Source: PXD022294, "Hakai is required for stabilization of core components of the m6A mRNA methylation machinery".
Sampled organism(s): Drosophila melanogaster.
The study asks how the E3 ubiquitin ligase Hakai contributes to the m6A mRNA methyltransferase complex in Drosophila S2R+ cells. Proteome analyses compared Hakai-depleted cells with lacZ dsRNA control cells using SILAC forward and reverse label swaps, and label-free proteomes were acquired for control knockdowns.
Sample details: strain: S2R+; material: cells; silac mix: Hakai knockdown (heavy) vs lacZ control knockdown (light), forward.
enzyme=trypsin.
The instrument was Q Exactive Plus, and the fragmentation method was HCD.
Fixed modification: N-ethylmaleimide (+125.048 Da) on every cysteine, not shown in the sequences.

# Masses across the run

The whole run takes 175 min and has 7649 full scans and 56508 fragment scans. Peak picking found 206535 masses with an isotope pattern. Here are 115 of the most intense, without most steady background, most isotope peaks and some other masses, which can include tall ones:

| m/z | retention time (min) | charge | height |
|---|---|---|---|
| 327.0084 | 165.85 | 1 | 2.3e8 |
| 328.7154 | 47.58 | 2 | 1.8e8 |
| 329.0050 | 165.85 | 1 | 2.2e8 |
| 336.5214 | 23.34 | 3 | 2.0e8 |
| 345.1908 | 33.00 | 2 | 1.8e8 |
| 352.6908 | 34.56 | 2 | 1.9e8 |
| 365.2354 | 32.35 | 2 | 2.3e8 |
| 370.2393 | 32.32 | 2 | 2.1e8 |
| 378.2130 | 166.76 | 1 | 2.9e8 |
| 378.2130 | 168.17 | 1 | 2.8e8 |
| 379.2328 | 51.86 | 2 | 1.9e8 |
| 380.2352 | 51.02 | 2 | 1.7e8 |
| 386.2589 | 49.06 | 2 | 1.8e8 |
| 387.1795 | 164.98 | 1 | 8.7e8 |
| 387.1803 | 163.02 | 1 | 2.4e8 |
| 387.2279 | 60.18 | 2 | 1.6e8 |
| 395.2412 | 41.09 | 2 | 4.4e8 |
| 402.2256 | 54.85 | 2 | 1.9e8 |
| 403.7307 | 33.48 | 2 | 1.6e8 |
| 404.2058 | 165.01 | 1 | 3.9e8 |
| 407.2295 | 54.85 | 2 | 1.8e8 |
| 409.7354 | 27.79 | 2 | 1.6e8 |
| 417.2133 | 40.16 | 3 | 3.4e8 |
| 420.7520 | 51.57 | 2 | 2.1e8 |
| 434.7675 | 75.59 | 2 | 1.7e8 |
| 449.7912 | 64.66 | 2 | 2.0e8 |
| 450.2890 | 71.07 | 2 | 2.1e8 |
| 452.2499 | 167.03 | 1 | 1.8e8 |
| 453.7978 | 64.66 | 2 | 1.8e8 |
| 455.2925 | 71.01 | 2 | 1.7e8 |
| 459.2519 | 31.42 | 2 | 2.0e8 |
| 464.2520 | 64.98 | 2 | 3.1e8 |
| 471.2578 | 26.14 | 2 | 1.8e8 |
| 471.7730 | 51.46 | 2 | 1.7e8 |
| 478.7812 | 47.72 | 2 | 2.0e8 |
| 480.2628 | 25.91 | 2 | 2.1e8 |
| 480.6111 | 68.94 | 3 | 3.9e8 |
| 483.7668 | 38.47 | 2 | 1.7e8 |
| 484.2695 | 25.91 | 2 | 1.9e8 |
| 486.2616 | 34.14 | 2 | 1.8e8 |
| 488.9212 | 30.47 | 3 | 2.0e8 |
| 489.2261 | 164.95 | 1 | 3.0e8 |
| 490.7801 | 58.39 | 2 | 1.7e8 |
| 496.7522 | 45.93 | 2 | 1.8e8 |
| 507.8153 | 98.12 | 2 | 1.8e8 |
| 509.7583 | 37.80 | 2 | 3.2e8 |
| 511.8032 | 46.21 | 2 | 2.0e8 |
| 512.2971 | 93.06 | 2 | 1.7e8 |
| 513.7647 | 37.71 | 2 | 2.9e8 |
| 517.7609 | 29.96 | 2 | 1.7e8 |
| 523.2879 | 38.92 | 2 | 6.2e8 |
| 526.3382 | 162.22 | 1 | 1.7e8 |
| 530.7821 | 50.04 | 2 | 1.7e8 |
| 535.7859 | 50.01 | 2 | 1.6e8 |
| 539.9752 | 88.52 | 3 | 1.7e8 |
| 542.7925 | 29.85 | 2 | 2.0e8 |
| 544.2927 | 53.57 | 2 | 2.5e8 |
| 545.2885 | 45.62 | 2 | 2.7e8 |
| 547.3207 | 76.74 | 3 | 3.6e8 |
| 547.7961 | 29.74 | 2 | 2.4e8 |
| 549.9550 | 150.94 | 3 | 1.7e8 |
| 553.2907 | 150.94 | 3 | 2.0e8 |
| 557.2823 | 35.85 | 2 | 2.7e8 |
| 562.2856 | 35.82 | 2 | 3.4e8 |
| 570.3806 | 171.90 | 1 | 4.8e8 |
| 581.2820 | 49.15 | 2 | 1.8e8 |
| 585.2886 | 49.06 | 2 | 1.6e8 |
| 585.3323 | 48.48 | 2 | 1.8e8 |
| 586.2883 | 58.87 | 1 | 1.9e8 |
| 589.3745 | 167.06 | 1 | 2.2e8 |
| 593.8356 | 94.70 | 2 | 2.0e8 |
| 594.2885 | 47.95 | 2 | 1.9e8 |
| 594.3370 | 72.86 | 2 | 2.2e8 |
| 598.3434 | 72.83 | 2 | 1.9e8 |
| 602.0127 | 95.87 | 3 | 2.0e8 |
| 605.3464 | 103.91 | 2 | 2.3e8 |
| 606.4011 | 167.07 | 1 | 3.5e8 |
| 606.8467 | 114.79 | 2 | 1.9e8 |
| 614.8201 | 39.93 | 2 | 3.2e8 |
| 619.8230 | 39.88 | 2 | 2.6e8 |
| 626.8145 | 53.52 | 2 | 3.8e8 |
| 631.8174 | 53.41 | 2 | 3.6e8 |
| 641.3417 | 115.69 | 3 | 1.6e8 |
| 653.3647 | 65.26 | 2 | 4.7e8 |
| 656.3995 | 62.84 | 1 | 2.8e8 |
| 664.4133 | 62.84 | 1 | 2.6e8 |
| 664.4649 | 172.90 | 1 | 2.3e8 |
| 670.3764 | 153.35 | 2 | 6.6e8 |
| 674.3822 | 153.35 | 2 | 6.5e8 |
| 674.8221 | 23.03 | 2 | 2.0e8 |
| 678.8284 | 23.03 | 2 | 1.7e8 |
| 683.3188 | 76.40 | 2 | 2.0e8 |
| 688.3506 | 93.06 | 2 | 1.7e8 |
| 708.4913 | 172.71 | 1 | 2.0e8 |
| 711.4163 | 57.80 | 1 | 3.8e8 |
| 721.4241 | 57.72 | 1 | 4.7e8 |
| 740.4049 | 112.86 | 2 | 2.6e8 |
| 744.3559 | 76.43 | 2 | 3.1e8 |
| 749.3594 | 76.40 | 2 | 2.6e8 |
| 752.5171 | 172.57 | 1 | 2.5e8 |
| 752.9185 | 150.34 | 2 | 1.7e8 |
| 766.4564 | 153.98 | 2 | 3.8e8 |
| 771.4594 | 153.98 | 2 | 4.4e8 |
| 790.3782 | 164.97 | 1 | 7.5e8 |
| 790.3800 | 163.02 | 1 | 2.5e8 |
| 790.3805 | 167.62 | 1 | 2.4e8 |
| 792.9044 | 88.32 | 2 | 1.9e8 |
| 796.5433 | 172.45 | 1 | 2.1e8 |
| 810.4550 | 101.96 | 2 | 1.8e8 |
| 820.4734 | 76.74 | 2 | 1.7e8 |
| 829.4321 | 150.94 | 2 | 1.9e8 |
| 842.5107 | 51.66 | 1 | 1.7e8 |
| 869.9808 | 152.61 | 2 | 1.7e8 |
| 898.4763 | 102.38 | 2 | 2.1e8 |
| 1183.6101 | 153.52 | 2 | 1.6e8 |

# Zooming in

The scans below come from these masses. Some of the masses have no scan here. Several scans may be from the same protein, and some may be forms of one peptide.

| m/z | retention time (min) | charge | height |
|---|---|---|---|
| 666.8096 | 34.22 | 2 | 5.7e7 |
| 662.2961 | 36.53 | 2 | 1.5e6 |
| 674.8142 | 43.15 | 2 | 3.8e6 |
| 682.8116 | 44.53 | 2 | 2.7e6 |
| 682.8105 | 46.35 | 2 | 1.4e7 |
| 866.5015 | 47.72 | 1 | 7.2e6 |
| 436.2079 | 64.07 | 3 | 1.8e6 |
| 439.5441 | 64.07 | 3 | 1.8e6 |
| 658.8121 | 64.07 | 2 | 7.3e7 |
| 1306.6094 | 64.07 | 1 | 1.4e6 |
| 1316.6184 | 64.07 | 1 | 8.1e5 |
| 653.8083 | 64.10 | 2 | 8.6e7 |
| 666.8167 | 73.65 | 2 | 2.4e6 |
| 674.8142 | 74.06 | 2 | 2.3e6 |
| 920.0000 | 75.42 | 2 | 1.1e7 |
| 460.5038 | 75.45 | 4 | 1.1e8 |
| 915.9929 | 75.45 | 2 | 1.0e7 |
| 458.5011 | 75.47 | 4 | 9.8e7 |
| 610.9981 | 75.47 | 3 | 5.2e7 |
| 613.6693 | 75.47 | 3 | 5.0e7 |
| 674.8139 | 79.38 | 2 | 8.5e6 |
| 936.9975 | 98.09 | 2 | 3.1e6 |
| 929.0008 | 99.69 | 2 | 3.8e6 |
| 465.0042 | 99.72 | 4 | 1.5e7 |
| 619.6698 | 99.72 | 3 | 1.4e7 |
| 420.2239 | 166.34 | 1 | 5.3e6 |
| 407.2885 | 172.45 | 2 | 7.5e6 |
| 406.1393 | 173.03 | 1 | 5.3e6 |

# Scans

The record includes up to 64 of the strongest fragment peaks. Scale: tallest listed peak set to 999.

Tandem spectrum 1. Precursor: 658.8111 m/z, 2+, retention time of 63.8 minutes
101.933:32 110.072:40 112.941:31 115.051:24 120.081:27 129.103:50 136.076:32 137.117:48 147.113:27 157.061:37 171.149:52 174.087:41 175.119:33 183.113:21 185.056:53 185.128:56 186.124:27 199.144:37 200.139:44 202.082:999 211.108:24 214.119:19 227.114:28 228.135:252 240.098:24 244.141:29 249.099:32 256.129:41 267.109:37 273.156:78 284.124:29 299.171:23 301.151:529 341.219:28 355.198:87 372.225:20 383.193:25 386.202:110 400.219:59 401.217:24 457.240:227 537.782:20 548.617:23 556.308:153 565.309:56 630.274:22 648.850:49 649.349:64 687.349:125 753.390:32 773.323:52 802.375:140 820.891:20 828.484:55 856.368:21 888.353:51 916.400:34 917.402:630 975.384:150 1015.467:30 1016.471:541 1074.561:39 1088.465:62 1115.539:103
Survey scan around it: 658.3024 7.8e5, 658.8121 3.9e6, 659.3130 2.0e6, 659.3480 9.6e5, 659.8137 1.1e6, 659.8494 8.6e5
Annotated peaks:
| m/z | ion |
|---|---|
| 171.149 | int VV-CO |
| 174.087 | a2 |
| 185.056 | b2-NH3 |
| 185.128 | y1 |
| 186.124 | int NV-CO |
| 199.144 | int VV |
| 202.082 | b2 |
| 214.119 | int NV |
| 273.156 | a3 |
| 284.124 | b3-NH3 |
| 299.171 | y2 |
| 301.151 | b3 |
| 372.225 | a4 |
| 383.193 | b4-NH3 |
| 386.202 | y3 |
| 400.219 | b4 |
| 457.240 | y4 |
| 556.308 | y5 |
| 630.274 | b6 |
| 687.349 | y6 |
| 802.375 | y7 |
| 917.402 | y8 |
| 1016.471 | y9 |
| 1115.539 | y10 |
Assignment: SNVVDDMVASNR[+10.0083]
Confidence in the match: confident, 99%
Runners-up: none

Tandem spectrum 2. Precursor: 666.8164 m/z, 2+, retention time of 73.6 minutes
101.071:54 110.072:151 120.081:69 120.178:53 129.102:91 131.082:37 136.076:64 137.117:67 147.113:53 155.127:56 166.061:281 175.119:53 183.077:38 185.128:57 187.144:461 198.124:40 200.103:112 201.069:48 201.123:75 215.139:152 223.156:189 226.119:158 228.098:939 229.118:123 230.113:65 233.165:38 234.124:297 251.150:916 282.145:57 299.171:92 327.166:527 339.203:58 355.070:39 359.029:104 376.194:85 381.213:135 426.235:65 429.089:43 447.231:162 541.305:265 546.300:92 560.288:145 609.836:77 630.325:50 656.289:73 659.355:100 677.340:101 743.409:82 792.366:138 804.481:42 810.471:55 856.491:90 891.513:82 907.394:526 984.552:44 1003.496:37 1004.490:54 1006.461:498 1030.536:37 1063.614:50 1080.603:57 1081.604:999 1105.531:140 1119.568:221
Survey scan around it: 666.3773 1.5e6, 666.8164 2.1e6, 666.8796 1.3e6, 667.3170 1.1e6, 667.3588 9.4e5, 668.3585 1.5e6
Annotated peaks:
| m/z | ion |
|---|---|
| 175.119 | y1 |
| 200.103 | a2 |
| 228.098 | b2 |
| 299.171 | a3 |
| 327.166 | b3 |
| 376.194 | y3 |
| 426.235 | b4 |
| 447.231 | y4 |
| 546.300 | y5 |
| 656.289 | b6 |
| 677.340 | y6 |
| 792.366 | y7 |
| 907.394 | y8 |
| 1006.461 | y9 |
| 1105.531 | y10 |
Assignment: [+26.0157]-SNVVDDMVASNR
Confidence in the match: probable, 85%
Runners-up: none of these - unlikely, 15%

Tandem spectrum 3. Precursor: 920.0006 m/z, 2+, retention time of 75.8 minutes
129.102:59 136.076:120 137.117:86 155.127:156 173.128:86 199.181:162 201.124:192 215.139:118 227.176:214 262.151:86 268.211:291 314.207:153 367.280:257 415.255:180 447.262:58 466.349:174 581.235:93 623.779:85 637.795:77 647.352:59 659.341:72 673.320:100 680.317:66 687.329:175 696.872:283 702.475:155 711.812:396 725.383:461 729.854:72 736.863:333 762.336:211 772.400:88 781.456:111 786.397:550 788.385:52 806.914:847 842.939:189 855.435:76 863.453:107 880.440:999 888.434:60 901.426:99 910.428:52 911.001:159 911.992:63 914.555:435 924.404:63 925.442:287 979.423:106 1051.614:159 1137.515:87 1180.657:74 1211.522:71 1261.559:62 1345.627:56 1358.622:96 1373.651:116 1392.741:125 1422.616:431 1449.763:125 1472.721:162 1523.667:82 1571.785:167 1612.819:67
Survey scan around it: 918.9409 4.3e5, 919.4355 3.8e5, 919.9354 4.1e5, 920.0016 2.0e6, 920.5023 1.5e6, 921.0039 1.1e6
Annotated peaks:
| m/z | ion |
|---|---|
| 136.076 | imm Y |
| 137.117 | y1-H2O |
| 155.127 | y1 |
| 199.181 | a2 |
| 227.176 | b2 |
| 268.211 | y2 |
| 367.280 | y3 |
| 447.262 | b4 |
| 466.349 | y4 |
| 637.795 | b11(2+) |
| 647.352 | int PDHVVV |
| 659.341 | b6 |
| 687.329 | b12(2+) |
| 696.872 | y12(2+) |
| 702.475 | y6 |
| 725.383 | y13(2+) |
| 736.863 | b13(2+) |
| 786.397 | b14(2+) |
| 788.385 | b7 |
| 806.914 | y14(2+) |
| 842.939 | b15(2+) |
| 863.453 | y15(2+) |
| 911.001 | prec-H2O(2+) |
| 914.555 | y8 |
| 925.442 | b8 |
| 1051.614 | y9 |
| 1137.515 | b10 |
| 1180.657 | y10 |
| 1373.651 | b12 |
| 1392.741 | y12 |
| 1449.763 | y13 |
| 1472.721 | b13 |
| 1571.785 | b14 |
| 1612.819 | y14 |
Assignment: LLYGPDEHPDHVVVIK[+8.0142]
Confidence in the match: confident, 99%
Runners-up: none

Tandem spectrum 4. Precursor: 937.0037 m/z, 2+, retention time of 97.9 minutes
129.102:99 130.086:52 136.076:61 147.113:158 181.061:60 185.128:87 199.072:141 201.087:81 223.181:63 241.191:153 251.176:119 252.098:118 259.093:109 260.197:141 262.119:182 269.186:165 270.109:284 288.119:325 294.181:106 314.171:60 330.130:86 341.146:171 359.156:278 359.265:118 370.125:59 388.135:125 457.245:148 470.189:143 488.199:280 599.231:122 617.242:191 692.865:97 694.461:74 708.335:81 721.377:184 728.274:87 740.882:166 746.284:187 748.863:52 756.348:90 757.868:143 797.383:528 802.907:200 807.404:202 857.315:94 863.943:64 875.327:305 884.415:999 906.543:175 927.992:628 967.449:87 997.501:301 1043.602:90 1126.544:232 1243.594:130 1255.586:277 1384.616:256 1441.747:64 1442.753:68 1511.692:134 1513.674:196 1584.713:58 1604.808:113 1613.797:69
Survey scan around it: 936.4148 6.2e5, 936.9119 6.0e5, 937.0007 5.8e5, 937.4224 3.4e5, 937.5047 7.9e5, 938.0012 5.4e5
Annotated peaks:
| m/z | ion |
|---|---|
| 129.102 | y1-H2O |
| 130.086 | y1-NH3 |
| 136.076 | imm Y |
| 147.113 | y1 |
| 241.191 | a2 |
| 251.176 | b2-H2O |
| 260.197 | y2 |
| 269.186 | b2 |
| 270.109 | int GPD |
| 359.265 | y3 |
| 692.865 | y12(2+) |
| 694.461 | y6 |
| 708.335 | b12(2+) |
| 721.377 | y13(2+) |
| 748.863 | b13-H2O(2+) |
| 757.868 | b13(2+) |
| 802.907 | y14(2+) |
| 807.404 | b14(2+) |
| 863.943 | b15(2+) |
| 906.543 | y8 |
| 927.992 | prec-H2O(2+) |
| 967.449 | b8 |
| 1043.602 | y9 |
| 1441.747 | y13 |
| 1442.753 | y13 M+1 |
| 1604.808 | y14 |
| 1613.797 | b14 |
Assignment: [+42.0106]-LLYGPDEHPDHVVVIK
Confidence in the match: likely, 75%
Runners-up: none of these - unlikely, 25%

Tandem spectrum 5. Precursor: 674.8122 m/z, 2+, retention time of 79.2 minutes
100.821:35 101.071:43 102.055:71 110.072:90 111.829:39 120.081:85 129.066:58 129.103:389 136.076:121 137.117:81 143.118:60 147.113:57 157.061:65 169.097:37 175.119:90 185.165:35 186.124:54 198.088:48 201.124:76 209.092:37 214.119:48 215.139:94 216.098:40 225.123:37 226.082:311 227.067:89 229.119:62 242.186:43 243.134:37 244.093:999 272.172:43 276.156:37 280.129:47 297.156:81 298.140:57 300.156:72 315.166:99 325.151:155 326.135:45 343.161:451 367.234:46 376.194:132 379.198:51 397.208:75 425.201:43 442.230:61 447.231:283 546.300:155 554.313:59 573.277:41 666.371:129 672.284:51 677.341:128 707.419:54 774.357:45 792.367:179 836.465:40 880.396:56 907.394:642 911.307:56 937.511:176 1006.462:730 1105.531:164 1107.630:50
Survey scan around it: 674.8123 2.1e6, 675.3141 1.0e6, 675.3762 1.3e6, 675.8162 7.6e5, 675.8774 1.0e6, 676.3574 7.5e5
Against scan 2, the neutral mass is about 15.99 Da heavier. Shared peaks include that scan's y3, y4, y5, y6, y7, y8, y9 and y10. Moved by the same mass: that scan's b2 to 244.093, b3 to 343.161, b4 to 442.230, b6 to 672.284.
Annotated peaks:
| m/z | ion |
|---|---|
| 102.055 | a1 |
| 175.119 | y1 |
| 186.124 | int NV-CO |
| 214.119 | int NV |
| 216.098 | a2 |
| 226.082 | b2-H2O |
| 227.067 | b2-NH3 |
| 244.093 | b2 |
| 315.166 | a3 |
| 325.151 | b3-H2O |
| 326.135 | b3-NH3 |
| 343.161 | b3 |
| 376.194 | y3 |
| 425.201 | b4-NH3 |
| 442.230 | b4 |
| 447.231 | y4 |
| 546.300 | y5 |
| 672.284 | b6 |
| 677.341 | y6 |
| 774.357 | y7-H2O |
| 792.367 | y7 |
| 907.394 | y8 |
| 1006.462 | y9 |
| 1105.531 | y10 |
Assignment: [+42.0106]-SNVVDDMVASNR
Confidence in the match: likely, 75%
Runners-up: none of these - unlikely, 25%

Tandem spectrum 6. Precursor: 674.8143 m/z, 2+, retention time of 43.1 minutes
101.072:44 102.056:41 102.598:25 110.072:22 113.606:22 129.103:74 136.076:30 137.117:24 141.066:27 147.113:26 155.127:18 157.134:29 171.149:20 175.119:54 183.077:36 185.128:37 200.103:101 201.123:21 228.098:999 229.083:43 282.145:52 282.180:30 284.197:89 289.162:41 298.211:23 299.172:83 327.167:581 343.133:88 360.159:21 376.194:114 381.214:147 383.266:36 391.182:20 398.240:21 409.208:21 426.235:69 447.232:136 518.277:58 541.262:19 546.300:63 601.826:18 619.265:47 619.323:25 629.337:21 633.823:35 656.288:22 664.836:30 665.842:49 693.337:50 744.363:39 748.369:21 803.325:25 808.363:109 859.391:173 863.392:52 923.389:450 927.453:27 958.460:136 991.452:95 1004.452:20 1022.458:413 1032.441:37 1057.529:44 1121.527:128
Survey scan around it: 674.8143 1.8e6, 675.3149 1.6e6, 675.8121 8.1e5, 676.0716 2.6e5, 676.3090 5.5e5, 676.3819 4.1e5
Compared with scan 2, the neutral mass is about 16.00 Da heavier. The peaks in common include scan 2's b2, b3, b4, b6, y1, y3, y4 and y5. Moved by the same mass: that scan's y6 to 693.337, y7 to 808.363, y8 to 923.389, y9 to 1022.458, y10 to 1121.527.
Annotated peaks:
| m/z | ion |
|---|---|
| 175.119 | y1 |
| 200.103 | a2 |
| 228.098 | b2 |
| 289.162 | y2 |
| 299.172 | a3 |
| 327.167 | b3 |
| 376.194 | y3 |
| 398.240 | a4 |
| 409.208 | b4-NH3 |
| 426.235 | b4 |
| 447.232 | y4 |
| 541.262 | b5 |
| 546.300 | y5 |
| 629.337 | y6-CH4SO |
| 656.288 | b6 |
| 693.337 | y6 |
| 744.363 | y7-CH4SO |
| 803.325 | b7 |
| 808.363 | y7 |
| 859.391 | y8-CH4SO |
| 923.389 | y8 |
| 958.460 | y9-CH4SO |
| 1004.452 | y9-H2O |
| 1022.458 | y9 |
| 1057.529 | y10-CH4SO |
| 1121.527 | y10 |
Assignment: [+26.0157]-SNVVDDM[+15.9949]VASNR
Confidence in the match: likely, 80%
Runners-up: none of these - unlikely, 20%

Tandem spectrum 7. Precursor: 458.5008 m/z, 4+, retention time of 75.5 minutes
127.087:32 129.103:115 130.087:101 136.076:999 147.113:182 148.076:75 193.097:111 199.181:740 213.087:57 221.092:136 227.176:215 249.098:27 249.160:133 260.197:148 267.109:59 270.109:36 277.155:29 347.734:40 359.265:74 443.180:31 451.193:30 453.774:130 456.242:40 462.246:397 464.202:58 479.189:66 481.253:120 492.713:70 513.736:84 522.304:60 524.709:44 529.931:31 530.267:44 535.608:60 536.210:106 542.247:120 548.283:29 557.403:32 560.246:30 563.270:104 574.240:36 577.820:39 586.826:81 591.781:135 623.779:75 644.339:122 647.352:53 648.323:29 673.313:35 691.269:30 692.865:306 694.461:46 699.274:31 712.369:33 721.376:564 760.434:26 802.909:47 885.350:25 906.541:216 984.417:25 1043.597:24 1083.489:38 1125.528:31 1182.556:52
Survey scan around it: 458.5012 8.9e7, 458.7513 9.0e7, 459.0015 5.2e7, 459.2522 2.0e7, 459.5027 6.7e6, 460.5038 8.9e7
Compared with scan 3, this peptide measures about 8.01 Da lighter. Shared peaks include scan 3's b2. Moved by the same mass: that scan's y1 to 147.113, y2 to 260.197, y3 to 359.265, y6 to 694.461, y8 to 906.541.
Annotated peaks:
| m/z | ion |
|---|---|
| 129.103 | y1-H2O |
| 130.087 | y1-NH3 |
| 136.076 | imm Y |
| 147.113 | y1 |
| 193.097 | int YG-CO |
| 199.181 | a2 |
| 213.087 | int PD |
| 221.092 | int YG |
| 227.176 | b2 |
| 249.098 | int EH-H2O |
| 249.160 | int LY-CO |
| 260.197 | y2 |
| 267.109 | int EH |
| 270.109 | int GPD |
| 277.155 | int LY |
| 347.734 | y6(2+) |
| 359.265 | y3 |
| 453.774 | y8(2+) |
| 462.246 | y12(3+) |
| 479.189 | int PDEH |
| 481.253 | y13(3+) |
| 522.304 | y9(2+) |
| 535.608 | y14(3+) |
| 548.283 | int PDHVV |
| 557.403 | y5 |
| 577.820 | y10-H2O(2+) |
| 586.826 | y10(2+) |
| 644.339 | y11(2+) |
| 647.352 | int PDHVVV |
| 691.269 | int PDEHPD |
| 692.865 | y12(2+) |
| 694.461 | y6 |
| 712.369 | y13-H2O(2+) |
| 721.376 | y13(2+) |
| 802.909 | y14(2+) |
| 906.541 | y8 |
| 1043.597 | y9 |
Assignment: LLYGPDEHPDHVVVIK
Confidence in the match: confident, 99%
Runners-up: none

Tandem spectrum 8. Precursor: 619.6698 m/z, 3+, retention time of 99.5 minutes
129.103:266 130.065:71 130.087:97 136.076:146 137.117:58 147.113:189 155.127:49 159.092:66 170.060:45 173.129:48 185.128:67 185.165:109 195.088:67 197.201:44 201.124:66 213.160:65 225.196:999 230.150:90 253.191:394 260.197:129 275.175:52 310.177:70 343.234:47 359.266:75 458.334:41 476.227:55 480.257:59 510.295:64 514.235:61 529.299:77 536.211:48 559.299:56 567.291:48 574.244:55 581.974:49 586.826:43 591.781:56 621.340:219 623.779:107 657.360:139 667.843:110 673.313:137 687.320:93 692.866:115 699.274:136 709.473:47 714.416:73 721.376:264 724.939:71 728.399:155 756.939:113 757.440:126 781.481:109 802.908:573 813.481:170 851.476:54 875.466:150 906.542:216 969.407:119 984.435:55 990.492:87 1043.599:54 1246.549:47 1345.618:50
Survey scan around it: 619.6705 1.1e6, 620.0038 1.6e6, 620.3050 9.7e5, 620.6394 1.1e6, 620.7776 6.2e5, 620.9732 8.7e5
Against scan 7, the neutral mass is about 26.01 Da heavier. Recurring here: that scan's y2, y3, y8, y9, y10(2+), y12(2+), y13(2+) and y14(2+). Moved by the same mass: scan 7's b2 to 253.191.
Annotated peaks:
| m/z | ion |
|---|---|
| 129.103 | y1-H2O |
| 130.087 | y1-NH3 |
| 136.076 | imm Y |
| 147.113 | y1 |
| 185.165 | int VI-CO |
| 213.160 | int VI |
| 225.196 | a2 |
| 253.191 | b2 |
| 260.197 | y2 |
| 359.266 | y3 |
| 458.334 | y4 |
| 586.826 | y10(2+) |
| 692.866 | y12(2+) |
| 721.376 | y13(2+) |
| 802.908 | y14(2+) |
| 906.542 | y8 |
| 1043.599 | y9 |
Assignment: [+26.0157]-LLYGPDEHPDHVVVIK
Confidence in the match: likely, 75%
Runners-up: none of these - unlikely, 25%

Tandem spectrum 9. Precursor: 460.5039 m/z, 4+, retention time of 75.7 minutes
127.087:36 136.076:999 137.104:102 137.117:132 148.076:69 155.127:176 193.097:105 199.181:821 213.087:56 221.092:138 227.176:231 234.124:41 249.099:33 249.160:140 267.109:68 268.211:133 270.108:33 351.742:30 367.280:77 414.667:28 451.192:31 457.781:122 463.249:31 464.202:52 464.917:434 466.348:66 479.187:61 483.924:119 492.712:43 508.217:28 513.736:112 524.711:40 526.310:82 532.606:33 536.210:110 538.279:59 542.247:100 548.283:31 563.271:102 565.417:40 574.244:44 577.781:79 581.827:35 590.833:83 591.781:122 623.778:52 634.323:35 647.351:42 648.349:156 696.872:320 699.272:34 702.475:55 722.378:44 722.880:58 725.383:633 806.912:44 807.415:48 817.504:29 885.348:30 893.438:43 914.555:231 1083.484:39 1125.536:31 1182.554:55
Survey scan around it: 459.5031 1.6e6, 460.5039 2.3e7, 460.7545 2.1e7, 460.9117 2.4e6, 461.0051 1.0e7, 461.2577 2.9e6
Same neutral mass as scan 3, in a different charge state and at about the same time. Shared peaks include scan 3's y2, y3, y4, y6, y8, y12(2+), y13(2+) and y14(2+).
Annotated peaks:
| m/z | ion |
|---|---|
| 136.076 | imm Y |
| 137.117 | y1-H2O |
| 155.127 | y1 |
| 193.097 | int YG-CO |
| 199.181 | a2 |
| 213.087 | int PD |
| 221.092 | int YG |
| 227.176 | b2 |
| 249.099 | int EH-H2O |
| 267.109 | int EH |
| 268.211 | y2 |
| 270.108 | int GPD |
| 351.742 | y6(2+) |
| 367.280 | y3 |
| 457.781 | y8(2+) |
| 464.917 | y12(3+) |
| 466.348 | y4 |
| 479.187 | int PDEH |
| 483.924 | y13(3+) |
| 526.310 | y9(2+) |
| 538.279 | y14(3+) |
| 548.283 | int PDHVV |
| 565.417 | y5 |
| 581.827 | y10-H2O(2+) |
| 590.833 | y10(2+) |
| 647.351 | int PDHVVV |
| 648.349 | y11(2+) |
| 696.872 | y12(2+) |
| 702.475 | y6 |
| 725.383 | y13(2+) |
| 806.912 | y14(2+) |
| 807.415 | y14(2+) M+1 |
| 817.504 | y7 |
| 914.555 | y8 |
Assignment: LLYGPDEHPDHVVVIK[+8.0142]
Confidence in the match: confident, 99%
Runners-up: none

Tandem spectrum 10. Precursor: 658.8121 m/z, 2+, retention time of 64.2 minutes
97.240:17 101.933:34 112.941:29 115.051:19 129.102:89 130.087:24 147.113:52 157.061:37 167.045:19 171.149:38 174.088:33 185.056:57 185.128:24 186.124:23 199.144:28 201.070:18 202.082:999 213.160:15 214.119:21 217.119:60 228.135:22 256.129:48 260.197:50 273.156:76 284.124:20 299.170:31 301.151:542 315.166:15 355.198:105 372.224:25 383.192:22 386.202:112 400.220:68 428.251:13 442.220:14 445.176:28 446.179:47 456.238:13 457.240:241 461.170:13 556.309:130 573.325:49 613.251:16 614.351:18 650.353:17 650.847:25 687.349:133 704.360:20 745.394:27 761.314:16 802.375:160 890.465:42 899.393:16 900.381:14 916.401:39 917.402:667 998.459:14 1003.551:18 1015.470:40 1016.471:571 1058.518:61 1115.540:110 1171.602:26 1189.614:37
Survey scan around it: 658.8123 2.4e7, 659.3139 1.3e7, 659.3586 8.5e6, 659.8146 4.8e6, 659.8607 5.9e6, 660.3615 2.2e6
The same precursor as scan 1 and at about the same time. Recurring here: that scan's y3, y4, y5, y6, y7, y8, y9 and y10.
Annotated peaks:
| m/z | ion |
|---|---|
| 171.149 | int VV-CO |
| 174.088 | a2 |
| 185.056 | b2-NH3 |
| 185.128 | y1 |
| 186.124 | int NV-CO |
| 199.144 | int VV |
| 202.082 | b2 |
| 214.119 | int NV |
| 273.156 | a3 |
| 284.124 | b3-NH3 |
| 299.170 | y2 |
| 301.151 | b3 |
| 372.224 | a4 |
| 383.192 | b4-NH3 |
| 386.202 | y3 |
| 400.220 | b4 |
| 457.240 | y4 |
| 461.170 | int VDDM |
| 556.309 | y5 |
| 613.251 | b6-NH3 |
| 687.349 | y6 |
| 761.314 | b7 |
| 802.375 | y7 |
| 899.393 | y8-H2O |
| 900.381 | y8-NH3 |
| 917.402 | y8 |
| 998.459 | y9-H2O |
| 1016.471 | y9 |
| 1115.540 | y10 |
Assignment: SNVVDDMVASNR[+10.0083]
Confidence in the match: confident, 99%
Runners-up: none

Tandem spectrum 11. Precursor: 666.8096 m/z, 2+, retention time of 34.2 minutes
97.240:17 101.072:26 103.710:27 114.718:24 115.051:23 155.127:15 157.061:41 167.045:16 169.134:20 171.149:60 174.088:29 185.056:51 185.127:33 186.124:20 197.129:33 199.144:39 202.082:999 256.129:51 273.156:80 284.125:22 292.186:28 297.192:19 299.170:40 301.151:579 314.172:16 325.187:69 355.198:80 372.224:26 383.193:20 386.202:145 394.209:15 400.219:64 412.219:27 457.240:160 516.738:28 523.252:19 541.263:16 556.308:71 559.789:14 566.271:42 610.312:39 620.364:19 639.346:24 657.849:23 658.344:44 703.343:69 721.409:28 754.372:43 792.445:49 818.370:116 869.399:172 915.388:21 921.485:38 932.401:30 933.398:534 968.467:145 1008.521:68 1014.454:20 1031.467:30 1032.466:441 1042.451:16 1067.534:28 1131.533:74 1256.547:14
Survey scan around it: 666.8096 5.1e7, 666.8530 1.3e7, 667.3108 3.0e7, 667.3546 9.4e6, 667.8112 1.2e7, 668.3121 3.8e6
Compared with scan 10, the neutral mass is about 16.00 Da heavier. Shared peaks include scan 10's b2, b3, b4, y1, y2, y3, y4 and y5. Shifted by that mass: scan 10's y6 to 703.343, y7 to 818.370, y8 to 933.398, y9 to 1032.466, y10 to 1131.533.
Annotated peaks:
| m/z | ion |
|---|---|
| 171.149 | int VV-CO |
| 174.088 | a2 |
| 185.056 | b2-NH3 |
| 185.127 | y1 |
| 199.144 | int VV |
| 202.082 | b2 |
| 273.156 | a3 |
| 284.125 | b3-NH3 |
| 299.170 | y2 |
| 301.151 | b3 |
| 314.172 | int VVD |
| 372.224 | a4 |
| 383.193 | b4-NH3 |
| 386.202 | y3 |
| 400.219 | b4 |
| 457.240 | y4 |
| 516.738 | y9(2+) |
| 556.308 | y5 |
| 566.271 | y10(2+) |
| 639.346 | y6-CH4SO |
| 703.343 | y6 |
| 754.372 | y7-CH4SO |
| 818.370 | y7 |
| 869.399 | y8-CH4SO |
| 915.388 | y8-H2O |
| 933.398 | y8 |
| 968.467 | y9-CH4SO |
| 1014.454 | y9-H2O |
| 1032.466 | y9 |
| 1067.534 | y10-CH4SO |
| 1131.533 | y10 |
Assignment: SNVVDDM[+15.9949]VASNR[+10.0083]
Confidence in the match: confident, 99%
Runners-up: none

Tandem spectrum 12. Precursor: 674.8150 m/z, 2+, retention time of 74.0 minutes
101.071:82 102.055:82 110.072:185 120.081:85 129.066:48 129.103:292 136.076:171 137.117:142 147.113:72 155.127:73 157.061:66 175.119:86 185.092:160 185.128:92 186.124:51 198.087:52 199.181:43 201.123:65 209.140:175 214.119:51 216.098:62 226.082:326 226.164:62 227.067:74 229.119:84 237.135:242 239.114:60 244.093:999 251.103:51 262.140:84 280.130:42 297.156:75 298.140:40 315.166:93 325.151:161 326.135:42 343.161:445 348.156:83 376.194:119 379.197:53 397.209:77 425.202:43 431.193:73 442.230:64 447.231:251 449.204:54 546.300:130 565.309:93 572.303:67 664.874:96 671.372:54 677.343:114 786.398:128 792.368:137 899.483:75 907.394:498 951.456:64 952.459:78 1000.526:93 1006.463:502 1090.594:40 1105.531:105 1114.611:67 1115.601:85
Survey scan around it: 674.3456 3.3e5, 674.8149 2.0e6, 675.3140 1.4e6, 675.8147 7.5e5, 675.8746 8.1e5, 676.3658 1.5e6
Compared with scan 2, this peptide measures about 16.00 Da heavier. The peaks in common include scan 2's y3, y4, y5, y6, y7, y8, y9 and y10. Shifted by that mass: that scan's b2 to 244.093, b3 to 343.161, b4 to 442.230.
Annotated peaks:
| m/z | ion |
|---|---|
| 102.055 | a1 |
| 175.119 | y1 |
| 186.124 | int NV-CO |
| 214.119 | int NV |
| 216.098 | a2 |
| 226.082 | b2-H2O |
| 227.067 | b2-NH3 |
| 244.093 | b2 |
| 315.166 | a3 |
| 325.151 | b3-H2O |
| 326.135 | b3-NH3 |
| 343.161 | b3 |
| 376.194 | y3 |
| 425.202 | b4-NH3 |
| 442.230 | b4 |
| 447.231 | y4 |
| 546.300 | y5 |
| 677.343 | y6 |
| 792.368 | y7 |
| 907.394 | y8 |
| 1006.463 | y9 |
| 1105.531 | y10 |
Assignment: [+42.0106]-SNVVDDMVASNR
Confidence in the match: likely, 75%
Runners-up: none of these - unlikely, 25%

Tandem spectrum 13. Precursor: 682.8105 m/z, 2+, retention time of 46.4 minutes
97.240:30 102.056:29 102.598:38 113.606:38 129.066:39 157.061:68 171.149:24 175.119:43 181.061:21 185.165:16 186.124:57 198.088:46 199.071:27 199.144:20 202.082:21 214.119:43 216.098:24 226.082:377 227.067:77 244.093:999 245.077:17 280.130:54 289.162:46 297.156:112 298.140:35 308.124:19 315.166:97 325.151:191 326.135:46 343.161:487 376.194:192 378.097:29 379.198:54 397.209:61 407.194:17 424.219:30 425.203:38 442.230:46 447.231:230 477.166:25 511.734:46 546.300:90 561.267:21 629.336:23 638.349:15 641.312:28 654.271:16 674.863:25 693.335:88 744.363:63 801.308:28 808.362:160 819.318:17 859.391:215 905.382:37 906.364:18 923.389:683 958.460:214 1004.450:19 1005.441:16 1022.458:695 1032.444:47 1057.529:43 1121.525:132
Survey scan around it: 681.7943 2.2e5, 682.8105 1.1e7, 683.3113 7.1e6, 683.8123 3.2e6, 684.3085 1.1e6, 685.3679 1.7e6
Relative to scan 2, the neutral mass is about 31.99 Da heavier. The peaks in common include that scan's y1, y3, y4 and y5.
Annotated peaks:
| m/z | ion |
|---|---|
| 102.056 | a1 |
| 171.149 | int VV-CO |
| 175.119 | y1 |
| 186.124 | int NV-CO |
| 199.144 | int VV |
| 202.082 | int SN |
| 214.119 | int NV |
| 216.098 | a2 |
| 226.082 | b2-H2O |
| 227.067 | b2-NH3 |
| 244.093 | b2 |
| 289.162 | y2 |
| 315.166 | a3 |
| 325.151 | b3-H2O |
| 326.135 | b3-NH3 |
| 343.161 | b3 |
| 376.194 | y3 |
| 378.097 | int DDM[+15.9949] |
| 424.219 | b4-H2O |
| 425.203 | b4-NH3 |
| 442.230 | b4 |
| 447.231 | y4 |
| 477.166 | int VDDM[+15.9949] |
| 511.734 | y9(2+) |
| 546.300 | y5 |
| 561.267 | y10(2+) |
| 629.336 | y6-CH4SO |
| 654.271 | b6-H2O |
| 693.335 | y6 |
| 744.363 | y7-CH4SO |
| 801.308 | b7-H2O |
| 808.362 | y7 |
| 819.318 | b7 |
| 859.391 | y8-CH4SO |
| 905.382 | y8-H2O |
| 906.364 | y8-NH3 |
| 923.389 | y8 |
| 958.460 | y9-CH4SO |
| 1004.450 | y9-H2O |
| 1005.441 | y9-NH3 |
| 1022.458 | y9 |
| 1057.529 | y10-CH4SO |
| 1121.525 | y10 |
Assignment: [+42.0106]-SNVVDDM[+15.9949]VASNR
Confidence in the match: likely, 65%
Runners-up: none of these - unlikely, 35%

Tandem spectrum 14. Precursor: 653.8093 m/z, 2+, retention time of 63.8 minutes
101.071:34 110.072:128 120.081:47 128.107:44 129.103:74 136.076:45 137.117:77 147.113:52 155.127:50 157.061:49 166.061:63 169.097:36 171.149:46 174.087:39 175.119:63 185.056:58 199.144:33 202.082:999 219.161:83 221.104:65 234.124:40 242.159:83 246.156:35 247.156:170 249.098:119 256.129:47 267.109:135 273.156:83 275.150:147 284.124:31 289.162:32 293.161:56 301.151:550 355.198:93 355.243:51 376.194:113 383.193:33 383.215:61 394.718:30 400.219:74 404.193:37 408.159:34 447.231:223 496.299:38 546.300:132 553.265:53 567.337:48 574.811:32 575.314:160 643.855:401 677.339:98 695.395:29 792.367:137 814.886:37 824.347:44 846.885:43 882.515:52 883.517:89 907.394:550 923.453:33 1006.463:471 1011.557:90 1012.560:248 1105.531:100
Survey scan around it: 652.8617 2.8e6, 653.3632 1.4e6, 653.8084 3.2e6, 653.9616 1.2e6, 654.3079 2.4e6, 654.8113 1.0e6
Relative to scan 1, the neutral mass is about 10.00 Da lighter. Shared peaks include scan 1's b2, b3 and b4. Moved by the same mass: that scan's y1 to 175.119, y2 to 289.162, y3 to 376.194, y4 to 447.231, y5 to 546.300.
Annotated peaks:
| m/z | ion |
|---|---|
| 171.149 | int VV-CO |
| 174.087 | a2 |
| 175.119 | y1 |
| 185.056 | b2-NH3 |
| 199.144 | int VV |
| 202.082 | b2 |
| 273.156 | a3 |
| 284.124 | b3-NH3 |
| 289.162 | y2 |
| 301.151 | b3 |
| 376.194 | y3 |
| 383.193 | b4-NH3 |
| 400.219 | b4 |
| 447.231 | y4 |
| 546.300 | y5 |
| 553.265 | y10(2+) |
| 677.339 | y6 |
| 792.367 | y7 |
| 907.394 | y8 |
| 1006.463 | y9 |
| 1105.531 | y10 |
Assignment: SNVVDDMVASNR
Confidence in the match: confident, 99%
Runners-up: none

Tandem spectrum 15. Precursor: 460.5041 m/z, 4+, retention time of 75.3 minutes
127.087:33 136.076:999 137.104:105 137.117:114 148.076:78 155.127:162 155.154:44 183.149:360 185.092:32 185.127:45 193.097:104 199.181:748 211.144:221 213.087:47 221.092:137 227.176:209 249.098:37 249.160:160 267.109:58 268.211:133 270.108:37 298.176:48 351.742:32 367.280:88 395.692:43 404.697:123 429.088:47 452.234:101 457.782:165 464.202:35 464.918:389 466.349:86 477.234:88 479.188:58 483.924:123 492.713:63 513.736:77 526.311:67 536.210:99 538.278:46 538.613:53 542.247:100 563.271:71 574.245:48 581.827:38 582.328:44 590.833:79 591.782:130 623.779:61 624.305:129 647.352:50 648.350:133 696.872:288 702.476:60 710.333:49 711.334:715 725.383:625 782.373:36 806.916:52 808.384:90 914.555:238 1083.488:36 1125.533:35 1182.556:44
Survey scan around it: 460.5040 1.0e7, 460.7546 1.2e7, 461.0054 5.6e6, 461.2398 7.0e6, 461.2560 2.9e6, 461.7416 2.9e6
Same neutral mass as scan 3, in a different charge state and at about the same time. Recurring here: that scan's y2, y3, y4, y6, y8, y12(2+), y13(2+) and y14(2+).
Annotated peaks:
| m/z | ion |
|---|---|
| 136.076 | imm Y |
| 137.117 | y1-H2O |
| 155.127 | y1 |
| 185.092 | int PD-CO |
| 193.097 | int YG-CO |
| 199.181 | a2 |
| 213.087 | int PD |
| 221.092 | int YG |
| 227.176 | b2 |
| 249.098 | int EH-H2O |
| 267.109 | int EH |
| 268.211 | y2 |
| 270.108 | int GPD |
| 351.742 | y6(2+) |
| 367.280 | y3 |
| 457.782 | y8(2+) |
| 464.918 | y12(3+) |
| 466.349 | y4 |
| 479.188 | int PDEH |
| 483.924 | y13(3+) |
| 526.311 | y9(2+) |
| 538.278 | y14(3+) |
| 538.613 | y14(3+) M+1 |
| 581.827 | y10-H2O(2+) |
| 582.328 | y10-H2O(2+) M+1 |
| 590.833 | y10(2+) |
| 647.352 | int PDHVVV |
| 648.350 | y11(2+) |
| 696.872 | y12(2+) |
| 702.476 | y6 |
| 725.383 | y13(2+) |
| 806.916 | y14(2+) |
| 914.555 | y8 |
Assignment: LLYGPDEHPDHVVVIK[+8.0142]
Confidence in the match: confident, 99%
Runners-up: none

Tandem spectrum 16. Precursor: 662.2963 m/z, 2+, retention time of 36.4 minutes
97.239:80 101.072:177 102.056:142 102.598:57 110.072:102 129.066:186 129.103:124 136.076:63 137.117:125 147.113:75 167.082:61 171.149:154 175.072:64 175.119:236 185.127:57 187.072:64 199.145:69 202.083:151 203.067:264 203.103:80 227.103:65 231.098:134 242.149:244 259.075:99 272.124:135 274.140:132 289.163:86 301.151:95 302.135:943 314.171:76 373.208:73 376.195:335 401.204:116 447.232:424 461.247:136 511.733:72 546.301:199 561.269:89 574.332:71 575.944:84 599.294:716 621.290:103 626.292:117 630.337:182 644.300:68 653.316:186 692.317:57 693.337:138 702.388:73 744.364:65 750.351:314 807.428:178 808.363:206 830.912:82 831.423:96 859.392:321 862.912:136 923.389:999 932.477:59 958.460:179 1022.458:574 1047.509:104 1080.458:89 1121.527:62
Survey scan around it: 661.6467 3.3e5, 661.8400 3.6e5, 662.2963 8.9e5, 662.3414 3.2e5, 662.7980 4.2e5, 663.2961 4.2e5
Compared with scan 14, the neutral mass is about 16.97 Da heavier. Recurring here: that scan's y1, y2, y3, y4 and y5.
Annotated peaks:
| m/z | ion |
|---|---|
| 171.149 | int VV-CO |
| 175.072 | a2 |
| 175.119 | y1 |
| 199.145 | int VV |
| 202.083 | int SN |
| 203.067 | b2 |
| 274.140 | a3 |
| 289.163 | y2 |
| 302.135 | b3 |
| 314.171 | int N[+0.9840]VV |
| 373.208 | a4 |
| 376.195 | y3 |
| 401.204 | b4 |
| 447.232 | y4 |
| 511.733 | y9(2+) |
| 546.301 | y5 |
| 561.269 | y10(2+) |
| 693.337 | y6 |
| 744.364 | y7-CH4SO |
| 808.363 | y7 |
| 859.392 | y8-CH4SO |
| 923.389 | y8 |
| 958.460 | y9-CH4SO |
| 1022.458 | y9 |
| 1121.527 | y10 |
Assignment: SN[+0.9840]VVDDM[+15.9949]VASNR
Confidence in the match: probable, 95%
Runners-up: none

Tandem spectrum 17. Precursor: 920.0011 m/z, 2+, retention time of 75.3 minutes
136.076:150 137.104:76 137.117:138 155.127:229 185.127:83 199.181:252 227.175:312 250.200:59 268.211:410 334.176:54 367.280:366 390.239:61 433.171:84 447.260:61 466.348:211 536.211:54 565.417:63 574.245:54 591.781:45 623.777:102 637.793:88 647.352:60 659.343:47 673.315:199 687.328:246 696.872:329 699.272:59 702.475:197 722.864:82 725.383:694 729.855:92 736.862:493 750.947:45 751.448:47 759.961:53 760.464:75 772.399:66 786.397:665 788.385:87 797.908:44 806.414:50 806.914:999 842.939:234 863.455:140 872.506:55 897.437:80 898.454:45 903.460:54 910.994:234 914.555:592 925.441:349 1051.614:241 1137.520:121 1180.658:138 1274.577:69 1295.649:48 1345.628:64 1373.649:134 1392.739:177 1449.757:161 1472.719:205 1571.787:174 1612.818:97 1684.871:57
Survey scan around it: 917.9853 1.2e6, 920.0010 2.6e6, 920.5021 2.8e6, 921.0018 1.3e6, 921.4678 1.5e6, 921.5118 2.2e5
The same neutral mass as scan 15, in a different charge state and at about the same time. Recurring here: that scan's y2, y3, y4, y6, y8, y12(2+), y13(2+) and y14(2+).
Annotated peaks:
| m/z | ion |
|---|---|
| 136.076 | imm Y |
| 137.117 | y1-H2O |
| 155.127 | y1 |
| 199.181 | a2 |
| 227.175 | b2 |
| 250.200 | y2-H2O |
| 268.211 | y2 |
| 334.176 | int LYG |
| 367.280 | y3 |
| 390.239 | b3 |
| 433.171 | int YGPD |
| 447.260 | b4 |
| 466.348 | y4 |
| 565.417 | y5 |
| 637.793 | b11(2+) |
| 647.352 | int PDHVVV |
| 659.343 | b6 |
| 687.328 | b12(2+) |
| 696.872 | y12(2+) |
| 702.475 | y6 |
| 725.383 | y13(2+) |
| 736.862 | b13(2+) |
| 786.397 | b14(2+) |
| 788.385 | b7 |
| 797.908 | y14-H2O(2+) |
| 806.914 | y14(2+) |
| 842.939 | b15(2+) |
| 863.455 | y15(2+) |
| 910.994 | prec-H2O(2+) |
| 914.555 | y8 |
| 925.441 | b8 |
| 1051.614 | y9 |
| 1137.520 | b10 |
| 1180.658 | y10 |
| 1274.577 | b11 |
| 1373.649 | b12 |
| 1392.739 | y12 |
| 1449.757 | y13 |
| 1472.719 | b13 |
| 1571.787 | b14 |
| 1612.818 | y14 |
| 1684.871 | b15 |
Assignment: LLYGPDEHPDHVVVIK[+8.0142]
Confidence in the match: confident, 99%
Runners-up: none

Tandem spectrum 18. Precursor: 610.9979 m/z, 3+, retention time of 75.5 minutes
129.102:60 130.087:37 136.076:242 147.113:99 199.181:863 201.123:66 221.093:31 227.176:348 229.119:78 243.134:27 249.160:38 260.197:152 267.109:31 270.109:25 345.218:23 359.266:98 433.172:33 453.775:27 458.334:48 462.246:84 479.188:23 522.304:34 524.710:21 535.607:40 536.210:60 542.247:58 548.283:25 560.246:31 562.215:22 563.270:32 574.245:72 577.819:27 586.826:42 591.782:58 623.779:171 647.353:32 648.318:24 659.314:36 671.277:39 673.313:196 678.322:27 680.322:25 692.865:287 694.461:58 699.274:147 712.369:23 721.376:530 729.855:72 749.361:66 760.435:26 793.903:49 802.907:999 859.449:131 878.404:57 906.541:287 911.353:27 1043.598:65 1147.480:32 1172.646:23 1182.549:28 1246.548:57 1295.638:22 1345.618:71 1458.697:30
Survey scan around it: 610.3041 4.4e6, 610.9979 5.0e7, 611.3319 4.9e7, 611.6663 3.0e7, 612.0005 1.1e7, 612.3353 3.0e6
The same neutral mass as scan 7, at another charge and at about the same time. Recurring here: that scan's y8(2+), y9, y9(2+), y10(2+), y12(2+), y13(2+), y14(2+) and y14(3+).
Annotated peaks:
| m/z | ion |
|---|---|
| 129.102 | y1-H2O |
| 130.087 | y1-NH3 |
| 136.076 | imm Y |
| 147.113 | y1 |
| 199.181 | a2 |
| 221.093 | int YG |
| 227.176 | b2 |
| 260.197 | y2 |
| 267.109 | int EH |
| 270.109 | int GPD |
| 359.266 | y3 |
| 433.172 | int YGPD |
| 453.775 | y8(2+) |
| 458.334 | y4 |
| 479.188 | int PDEH |
| 522.304 | y9(2+) |
| 535.607 | y14(3+) |
| 548.283 | int PDHVV |
| 577.819 | y10-H2O(2+) |
| 586.826 | y10(2+) |
| 647.353 | int PDHVVV |
| 678.322 | b12-H2O(2+) |
| 692.865 | y12(2+) |
| 694.461 | y6 |
| 712.369 | y13-H2O(2+) |
| 721.376 | y13(2+) |
| 793.903 | y14-H2O(2+) |
| 802.907 | y14(2+) |
| 859.449 | y15(2+) |
| 906.541 | y8 |
| 1043.598 | y9 |
| 1172.646 | y10 |
Assignment: LLYGPDEHPDHVVVIK
Confidence in the match: confident, 99%
Runners-up: none

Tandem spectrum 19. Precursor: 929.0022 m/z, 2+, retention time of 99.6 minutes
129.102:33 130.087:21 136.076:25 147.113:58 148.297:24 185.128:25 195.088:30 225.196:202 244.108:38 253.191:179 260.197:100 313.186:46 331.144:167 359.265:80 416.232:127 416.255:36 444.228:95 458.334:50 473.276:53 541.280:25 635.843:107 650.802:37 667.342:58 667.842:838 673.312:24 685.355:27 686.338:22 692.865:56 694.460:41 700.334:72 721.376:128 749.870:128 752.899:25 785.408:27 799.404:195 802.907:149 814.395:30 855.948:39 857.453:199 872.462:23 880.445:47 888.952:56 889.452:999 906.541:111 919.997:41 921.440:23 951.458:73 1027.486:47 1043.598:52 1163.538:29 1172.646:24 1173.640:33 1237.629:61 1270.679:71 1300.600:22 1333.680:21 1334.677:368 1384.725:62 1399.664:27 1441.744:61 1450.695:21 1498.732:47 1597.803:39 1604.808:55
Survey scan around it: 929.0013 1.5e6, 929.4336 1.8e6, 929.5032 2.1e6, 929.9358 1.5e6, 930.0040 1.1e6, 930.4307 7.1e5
Against scan 7, this peptide measures about 26.02 Da heavier. Shared peaks include that scan's y2, y3, y6, y8, y9, y12(2+), y13(2+) and y14(2+). Shifted by that mass: scan 7's b2 to 253.191.
Annotated peaks:
| m/z | ion |
|---|---|
| 129.102 | y1-H2O |
| 130.087 | y1-NH3 |
| 136.076 | imm Y |
| 147.113 | y1 |
| 225.196 | a2 |
| 253.191 | b2 |
| 260.197 | y2 |
| 359.265 | y3 |
| 416.255 | b3 |
| 458.334 | y4 |
| 473.276 | b4 |
| 650.802 | b11(2+) |
| 667.342 | b6-H2O |
| 685.355 | b6 |
| 692.865 | y12(2+) |
| 694.460 | y6 |
| 700.334 | b12(2+) |
| 721.376 | y13(2+) |
| 749.870 | b13(2+) |
| 799.404 | b14(2+) |
| 802.907 | y14(2+) |
| 814.395 | b7 |
| 855.948 | b15(2+) |
| 906.541 | y8 |
| 919.997 | prec-H2O(2+) |
| 951.458 | b8 |
| 1043.598 | y9 |
| 1163.538 | b10 |
| 1172.646 | y10 |
| 1173.640 | y10 M+1 |
| 1300.600 | b11 |
| 1384.725 | y12 |
| 1399.664 | b12 |
| 1441.744 | y13 |
| 1498.732 | b13 |
| 1597.803 | b14 |
| 1604.808 | y14 |
Assignment: [+26.0157]-LLYGPDEHPDHVVVIK
Confidence in the match: possible, 50%
Runners-up: none of these - possible, 50%

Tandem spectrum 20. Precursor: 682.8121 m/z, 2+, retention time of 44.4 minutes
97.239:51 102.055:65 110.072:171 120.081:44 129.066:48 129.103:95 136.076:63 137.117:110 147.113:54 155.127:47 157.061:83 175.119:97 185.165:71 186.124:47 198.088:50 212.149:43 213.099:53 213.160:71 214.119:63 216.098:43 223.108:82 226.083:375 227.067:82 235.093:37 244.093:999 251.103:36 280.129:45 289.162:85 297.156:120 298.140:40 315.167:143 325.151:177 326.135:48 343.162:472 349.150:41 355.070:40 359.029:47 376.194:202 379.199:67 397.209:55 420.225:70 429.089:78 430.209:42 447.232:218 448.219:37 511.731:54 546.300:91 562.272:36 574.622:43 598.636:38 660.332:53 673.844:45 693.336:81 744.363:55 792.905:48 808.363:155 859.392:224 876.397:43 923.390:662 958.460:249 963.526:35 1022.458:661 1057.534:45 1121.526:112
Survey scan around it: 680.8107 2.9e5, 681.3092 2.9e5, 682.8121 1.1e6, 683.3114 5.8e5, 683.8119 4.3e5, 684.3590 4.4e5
Against scan 16, the neutral mass is about 41.03 Da heavier. Shared peaks include scan 16's y4, y5, y6, y7, y8, y9, y9(2+) and y10. Moved by the same mass: that scan's b2 to 244.093, b3 to 343.162.
Annotated peaks:
| m/z | ion |
|---|---|
| 102.055 | a1 |
| 175.119 | y1 |
| 186.124 | int NV-CO |
| 214.119 | int NV |
| 216.098 | a2 |
| 226.083 | b2-H2O |
| 227.067 | b2-NH3 |
| 244.093 | b2 |
| 289.162 | y2 |
| 315.167 | a3 |
| 325.151 | b3-H2O |
| 326.135 | b3-NH3 |
| 343.162 | b3 |
| 376.194 | y3 |
| 430.209 | y4-NH3 |
| 447.232 | y4 |
| 511.731 | y9(2+) |
| 546.300 | y5 |
| 693.336 | y6 |
| 744.363 | y7-CH4SO |
| 808.363 | y7 |
| 859.392 | y8-CH4SO |
| 923.390 | y8 |
| 958.460 | y9-CH4SO |
| 1022.458 | y9 |
| 1057.534 | y10-CH4SO |
| 1121.526 | y10 |
Assignment: [+42.0106]-SNVVDDM[+15.9949]VASNR
Confidence in the match: likely, 80%
Runners-up: none of these - unlikely, 20%

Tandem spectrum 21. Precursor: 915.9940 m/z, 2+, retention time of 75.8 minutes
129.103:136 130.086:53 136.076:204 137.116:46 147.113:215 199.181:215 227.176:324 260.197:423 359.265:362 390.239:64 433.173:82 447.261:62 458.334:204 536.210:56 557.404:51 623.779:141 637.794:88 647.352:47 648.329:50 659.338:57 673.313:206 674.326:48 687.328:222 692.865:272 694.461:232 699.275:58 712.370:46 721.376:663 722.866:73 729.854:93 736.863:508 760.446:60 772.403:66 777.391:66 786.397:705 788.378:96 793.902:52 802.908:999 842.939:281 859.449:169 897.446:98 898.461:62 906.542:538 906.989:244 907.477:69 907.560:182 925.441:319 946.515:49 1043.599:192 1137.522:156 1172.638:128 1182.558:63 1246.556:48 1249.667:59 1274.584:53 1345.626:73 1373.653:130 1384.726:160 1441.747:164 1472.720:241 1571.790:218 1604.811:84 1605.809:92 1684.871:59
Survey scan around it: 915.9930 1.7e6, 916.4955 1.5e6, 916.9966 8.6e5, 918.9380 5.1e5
The same neutral mass as scan 7, at another charge and at about the same time. Recurring here: that scan's y3, y5, y6, y8, y9, y12(2+), y13(2+) and y14(2+).
Annotated peaks:
| m/z | ion |
|---|---|
| 129.103 | y1-H2O |
| 130.086 | y1-NH3 |
| 136.076 | imm Y |
| 147.113 | y1 |
| 199.181 | a2 |
| 227.176 | b2 |
| 260.197 | y2 |
| 359.265 | y3 |
| 390.239 | b3 |
| 433.173 | int YGPD |
| 447.261 | b4 |
| 458.334 | y4 |
| 557.404 | y5 |
| 637.794 | b11(2+) |
| 647.352 | int PDHVVV |
| 659.338 | b6 |
| 687.328 | b12(2+) |
| 692.865 | y12(2+) |
| 694.461 | y6 |
| 712.370 | y13-H2O(2+) |
| 721.376 | y13(2+) |
| 736.863 | b13(2+) |
| 777.391 | b14-H2O(2+) |
| 786.397 | b14(2+) |
| 788.378 | b7 |
| 793.902 | y14-H2O(2+) |
| 802.908 | y14(2+) |
| 842.939 | b15(2+) |
| 859.449 | y15(2+) |
| 897.446 | a8 |
| 906.542 | y8 |
| 906.989 | prec-H2O(2+) |
| 907.477 | prec-NH3(2+) |
| 925.441 | b8 |
| 1043.599 | y9 |
| 1137.522 | b10 |
| 1172.638 | y10 |
| 1274.584 | b11 |
| 1373.653 | b12 |
| 1384.726 | y12 |
| 1441.747 | y13 |
| 1472.720 | b13 |
| 1571.790 | b14 |
| 1604.811 | y14 |
| 1605.809 | y14 M+1 |
| 1684.871 | b15 |
Assignment: LLYGPDEHPDHVVVIK
Confidence in the match: confident, 99%
Runners-up: none

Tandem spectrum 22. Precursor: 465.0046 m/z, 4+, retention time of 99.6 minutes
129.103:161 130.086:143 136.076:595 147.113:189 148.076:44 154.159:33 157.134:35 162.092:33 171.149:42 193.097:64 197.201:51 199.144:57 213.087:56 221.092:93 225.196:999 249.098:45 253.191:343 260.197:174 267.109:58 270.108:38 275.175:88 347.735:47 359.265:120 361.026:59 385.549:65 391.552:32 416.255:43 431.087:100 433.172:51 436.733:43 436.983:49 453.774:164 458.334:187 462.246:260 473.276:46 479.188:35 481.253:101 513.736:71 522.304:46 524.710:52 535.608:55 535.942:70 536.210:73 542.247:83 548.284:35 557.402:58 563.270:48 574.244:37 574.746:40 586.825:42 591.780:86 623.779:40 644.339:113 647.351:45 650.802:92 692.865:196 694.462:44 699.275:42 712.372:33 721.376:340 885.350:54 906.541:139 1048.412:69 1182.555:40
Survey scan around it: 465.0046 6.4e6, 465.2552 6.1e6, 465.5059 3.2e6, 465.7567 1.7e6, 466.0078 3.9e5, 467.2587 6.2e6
Against scan 7, the neutral mass is about 26.02 Da heavier. Recurring here: scan 7's y9(2+), y10(2+), y11(2+), y12(2+), y12(3+), y13(2+), y13(3+) and y14(3+). Moved by the same mass: that scan's b2 to 253.191.
Annotated peaks:
| m/z | ion |
|---|---|
| 129.103 | y1-H2O |
| 130.086 | y1-NH3 |
| 136.076 | imm Y |
| 147.113 | y1 |
| 171.149 | int VV-CO |
| 193.097 | int YG-CO |
| 199.144 | int VV |
| 213.087 | int PD |
| 221.092 | int YG |
| 225.196 | a2 |
| 249.098 | int EH-H2O |
| 253.191 | b2 |
| 260.197 | y2 |
| 267.109 | int EH |
| 270.108 | int GPD |
| 347.735 | y6(2+) |
| 359.265 | y3 |
| 391.552 | y10(3+) |
| 416.255 | b3 |
| 433.172 | int YGPD |
| 453.774 | y8(2+) |
| 458.334 | y4 |
| 462.246 | y12(3+) |
| 473.276 | b4 |
| 479.188 | int PDEH |
| 481.253 | y13(3+) |
| 522.304 | y9(2+) |
| 535.608 | y14(3+) |
| 535.942 | y14(3+) M+1 |
| 548.284 | int PDHVV |
| 557.402 | y5 |
| 586.825 | y10(2+) |
| 644.339 | y11(2+) |
| 647.351 | int PDHVVV |
| 650.802 | b11(2+) |
| 692.865 | y12(2+) |
| 694.462 | y6 |
| 712.372 | y13-H2O(2+) |
| 721.376 | y13(2+) |
| 906.541 | y8 |
Assignment: [+26.0157]-LLYGPDEHPDHVVVIK
Confidence in the match: likely, 80%
Runners-up: none of these - unlikely, 20%

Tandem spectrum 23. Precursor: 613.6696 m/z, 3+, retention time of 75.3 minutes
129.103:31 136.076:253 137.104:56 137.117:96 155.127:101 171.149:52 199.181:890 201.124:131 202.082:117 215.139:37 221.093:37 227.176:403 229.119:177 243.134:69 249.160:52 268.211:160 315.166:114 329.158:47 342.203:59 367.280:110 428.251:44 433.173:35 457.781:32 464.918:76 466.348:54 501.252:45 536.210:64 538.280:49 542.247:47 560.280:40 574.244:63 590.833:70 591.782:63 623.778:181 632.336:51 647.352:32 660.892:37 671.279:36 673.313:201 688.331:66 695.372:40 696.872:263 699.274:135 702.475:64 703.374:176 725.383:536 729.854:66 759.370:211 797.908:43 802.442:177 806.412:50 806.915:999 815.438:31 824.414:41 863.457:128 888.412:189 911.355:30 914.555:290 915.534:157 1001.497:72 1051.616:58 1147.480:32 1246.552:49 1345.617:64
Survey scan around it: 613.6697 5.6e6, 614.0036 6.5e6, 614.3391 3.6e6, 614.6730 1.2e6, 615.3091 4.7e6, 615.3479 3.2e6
The same neutral mass as scan 3, in a different charge state and at about the same time. Shared peaks include that scan's y4, y6, y8, y9, y12(2+), y13(2+), y14(2+) and y15(2+).
Annotated peaks:
| m/z | ion |
|---|---|
| 136.076 | imm Y |
| 137.117 | y1-H2O |
| 155.127 | y1 |
| 199.181 | a2 |
| 221.093 | int YG |
| 227.176 | b2 |
| 268.211 | y2 |
| 367.280 | y3 |
| 433.173 | int YGPD |
| 457.781 | y8(2+) |
| 466.348 | y4 |
| 538.280 | y14(3+) |
| 590.833 | y10(2+) |
| 647.352 | int PDHVVV |
| 696.872 | y12(2+) |
| 702.475 | y6 |
| 725.383 | y13(2+) |
| 797.908 | y14-H2O(2+) |
| 806.915 | y14(2+) |
| 863.457 | y15(2+) |
| 914.555 | y8 |
| 1051.616 | y9 |
Assignment: LLYGPDEHPDHVVVIK[+8.0142]
Confidence in the match: confident, 99%
Runners-up: none

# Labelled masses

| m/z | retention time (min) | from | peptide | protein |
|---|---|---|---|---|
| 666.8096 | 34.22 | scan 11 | SNVVDDM[+15.9949]VASNR[+10.0083] | Inos |
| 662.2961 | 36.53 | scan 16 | SN[+0.9840]VVDDM[+15.9949]VASNR | Inos |
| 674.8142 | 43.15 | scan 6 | [+26.0157]-SNVVDDM[+15.9949]VASNR (uncertain) | Inos, if the peptide is right |
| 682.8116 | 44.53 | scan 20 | [+42.0106]-SNVVDDM[+15.9949]VASNR (uncertain) | Inos, if the peptide is right |
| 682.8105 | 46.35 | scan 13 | [+42.0106]-SNVVDDM[+15.9949]VASNR (uncertain) | Inos, if the peptide is right |
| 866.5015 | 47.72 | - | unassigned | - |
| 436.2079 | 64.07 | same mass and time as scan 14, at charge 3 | SNVVDDMVASNR | Inos |
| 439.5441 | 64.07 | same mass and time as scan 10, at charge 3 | SNVVDDMVASNR[+10.0083] | Inos |
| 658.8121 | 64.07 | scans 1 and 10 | SNVVDDMVASNR[+10.0083] | Inos |
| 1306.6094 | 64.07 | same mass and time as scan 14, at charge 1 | SNVVDDMVASNR | Inos |
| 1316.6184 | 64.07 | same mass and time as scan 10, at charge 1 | SNVVDDMVASNR[+10.0083] | Inos |
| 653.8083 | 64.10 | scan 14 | SNVVDDMVASNR | Inos |
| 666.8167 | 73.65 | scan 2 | [+26.0157]-SNVVDDMVASNR | Inos |
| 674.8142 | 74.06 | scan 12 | [+42.0106]-SNVVDDMVASNR (uncertain) | Inos, if the peptide is right |
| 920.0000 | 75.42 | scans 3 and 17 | LLYGPDEHPDHVVVIK[+8.0142] | Inos |
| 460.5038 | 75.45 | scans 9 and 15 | LLYGPDEHPDHVVVIK[+8.0142] | Inos |
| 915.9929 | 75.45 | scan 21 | LLYGPDEHPDHVVVIK | Inos |
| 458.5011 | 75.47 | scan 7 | LLYGPDEHPDHVVVIK | Inos |
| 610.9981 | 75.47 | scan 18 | LLYGPDEHPDHVVVIK | Inos |
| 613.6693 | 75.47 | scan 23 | LLYGPDEHPDHVVVIK[+8.0142] | Inos |
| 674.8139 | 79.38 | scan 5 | [+42.0106]-SNVVDDMVASNR (uncertain) | Inos, if the peptide is right |
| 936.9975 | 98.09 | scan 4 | [+42.0106]-LLYGPDEHPDHVVVIK (uncertain) | Inos, if the peptide is right |
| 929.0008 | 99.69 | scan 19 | [+26.0157]-LLYGPDEHPDHVVVIK (uncertain) | Inos, if the peptide is right |
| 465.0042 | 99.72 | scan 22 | [+26.0157]-LLYGPDEHPDHVVVIK (uncertain) | Inos, if the peptide is right |
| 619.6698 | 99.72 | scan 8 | [+26.0157]-LLYGPDEHPDHVVVIK (uncertain) | Inos, if the peptide is right |
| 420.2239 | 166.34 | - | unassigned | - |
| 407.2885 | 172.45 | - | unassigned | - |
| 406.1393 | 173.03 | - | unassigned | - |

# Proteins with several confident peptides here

- Scans 1, 2, 3, 7, 9, 10, 11, 14, 15, 16, 17, 18, 21 and 23: 2 peptides of Inositol-3-phosphate synthase (Inos, O97477). These scans cover residues 361-388 of its 565 residues. Scans 4, 5, 6, 8, 12, 13, 19, 20 and 22 may belong here too.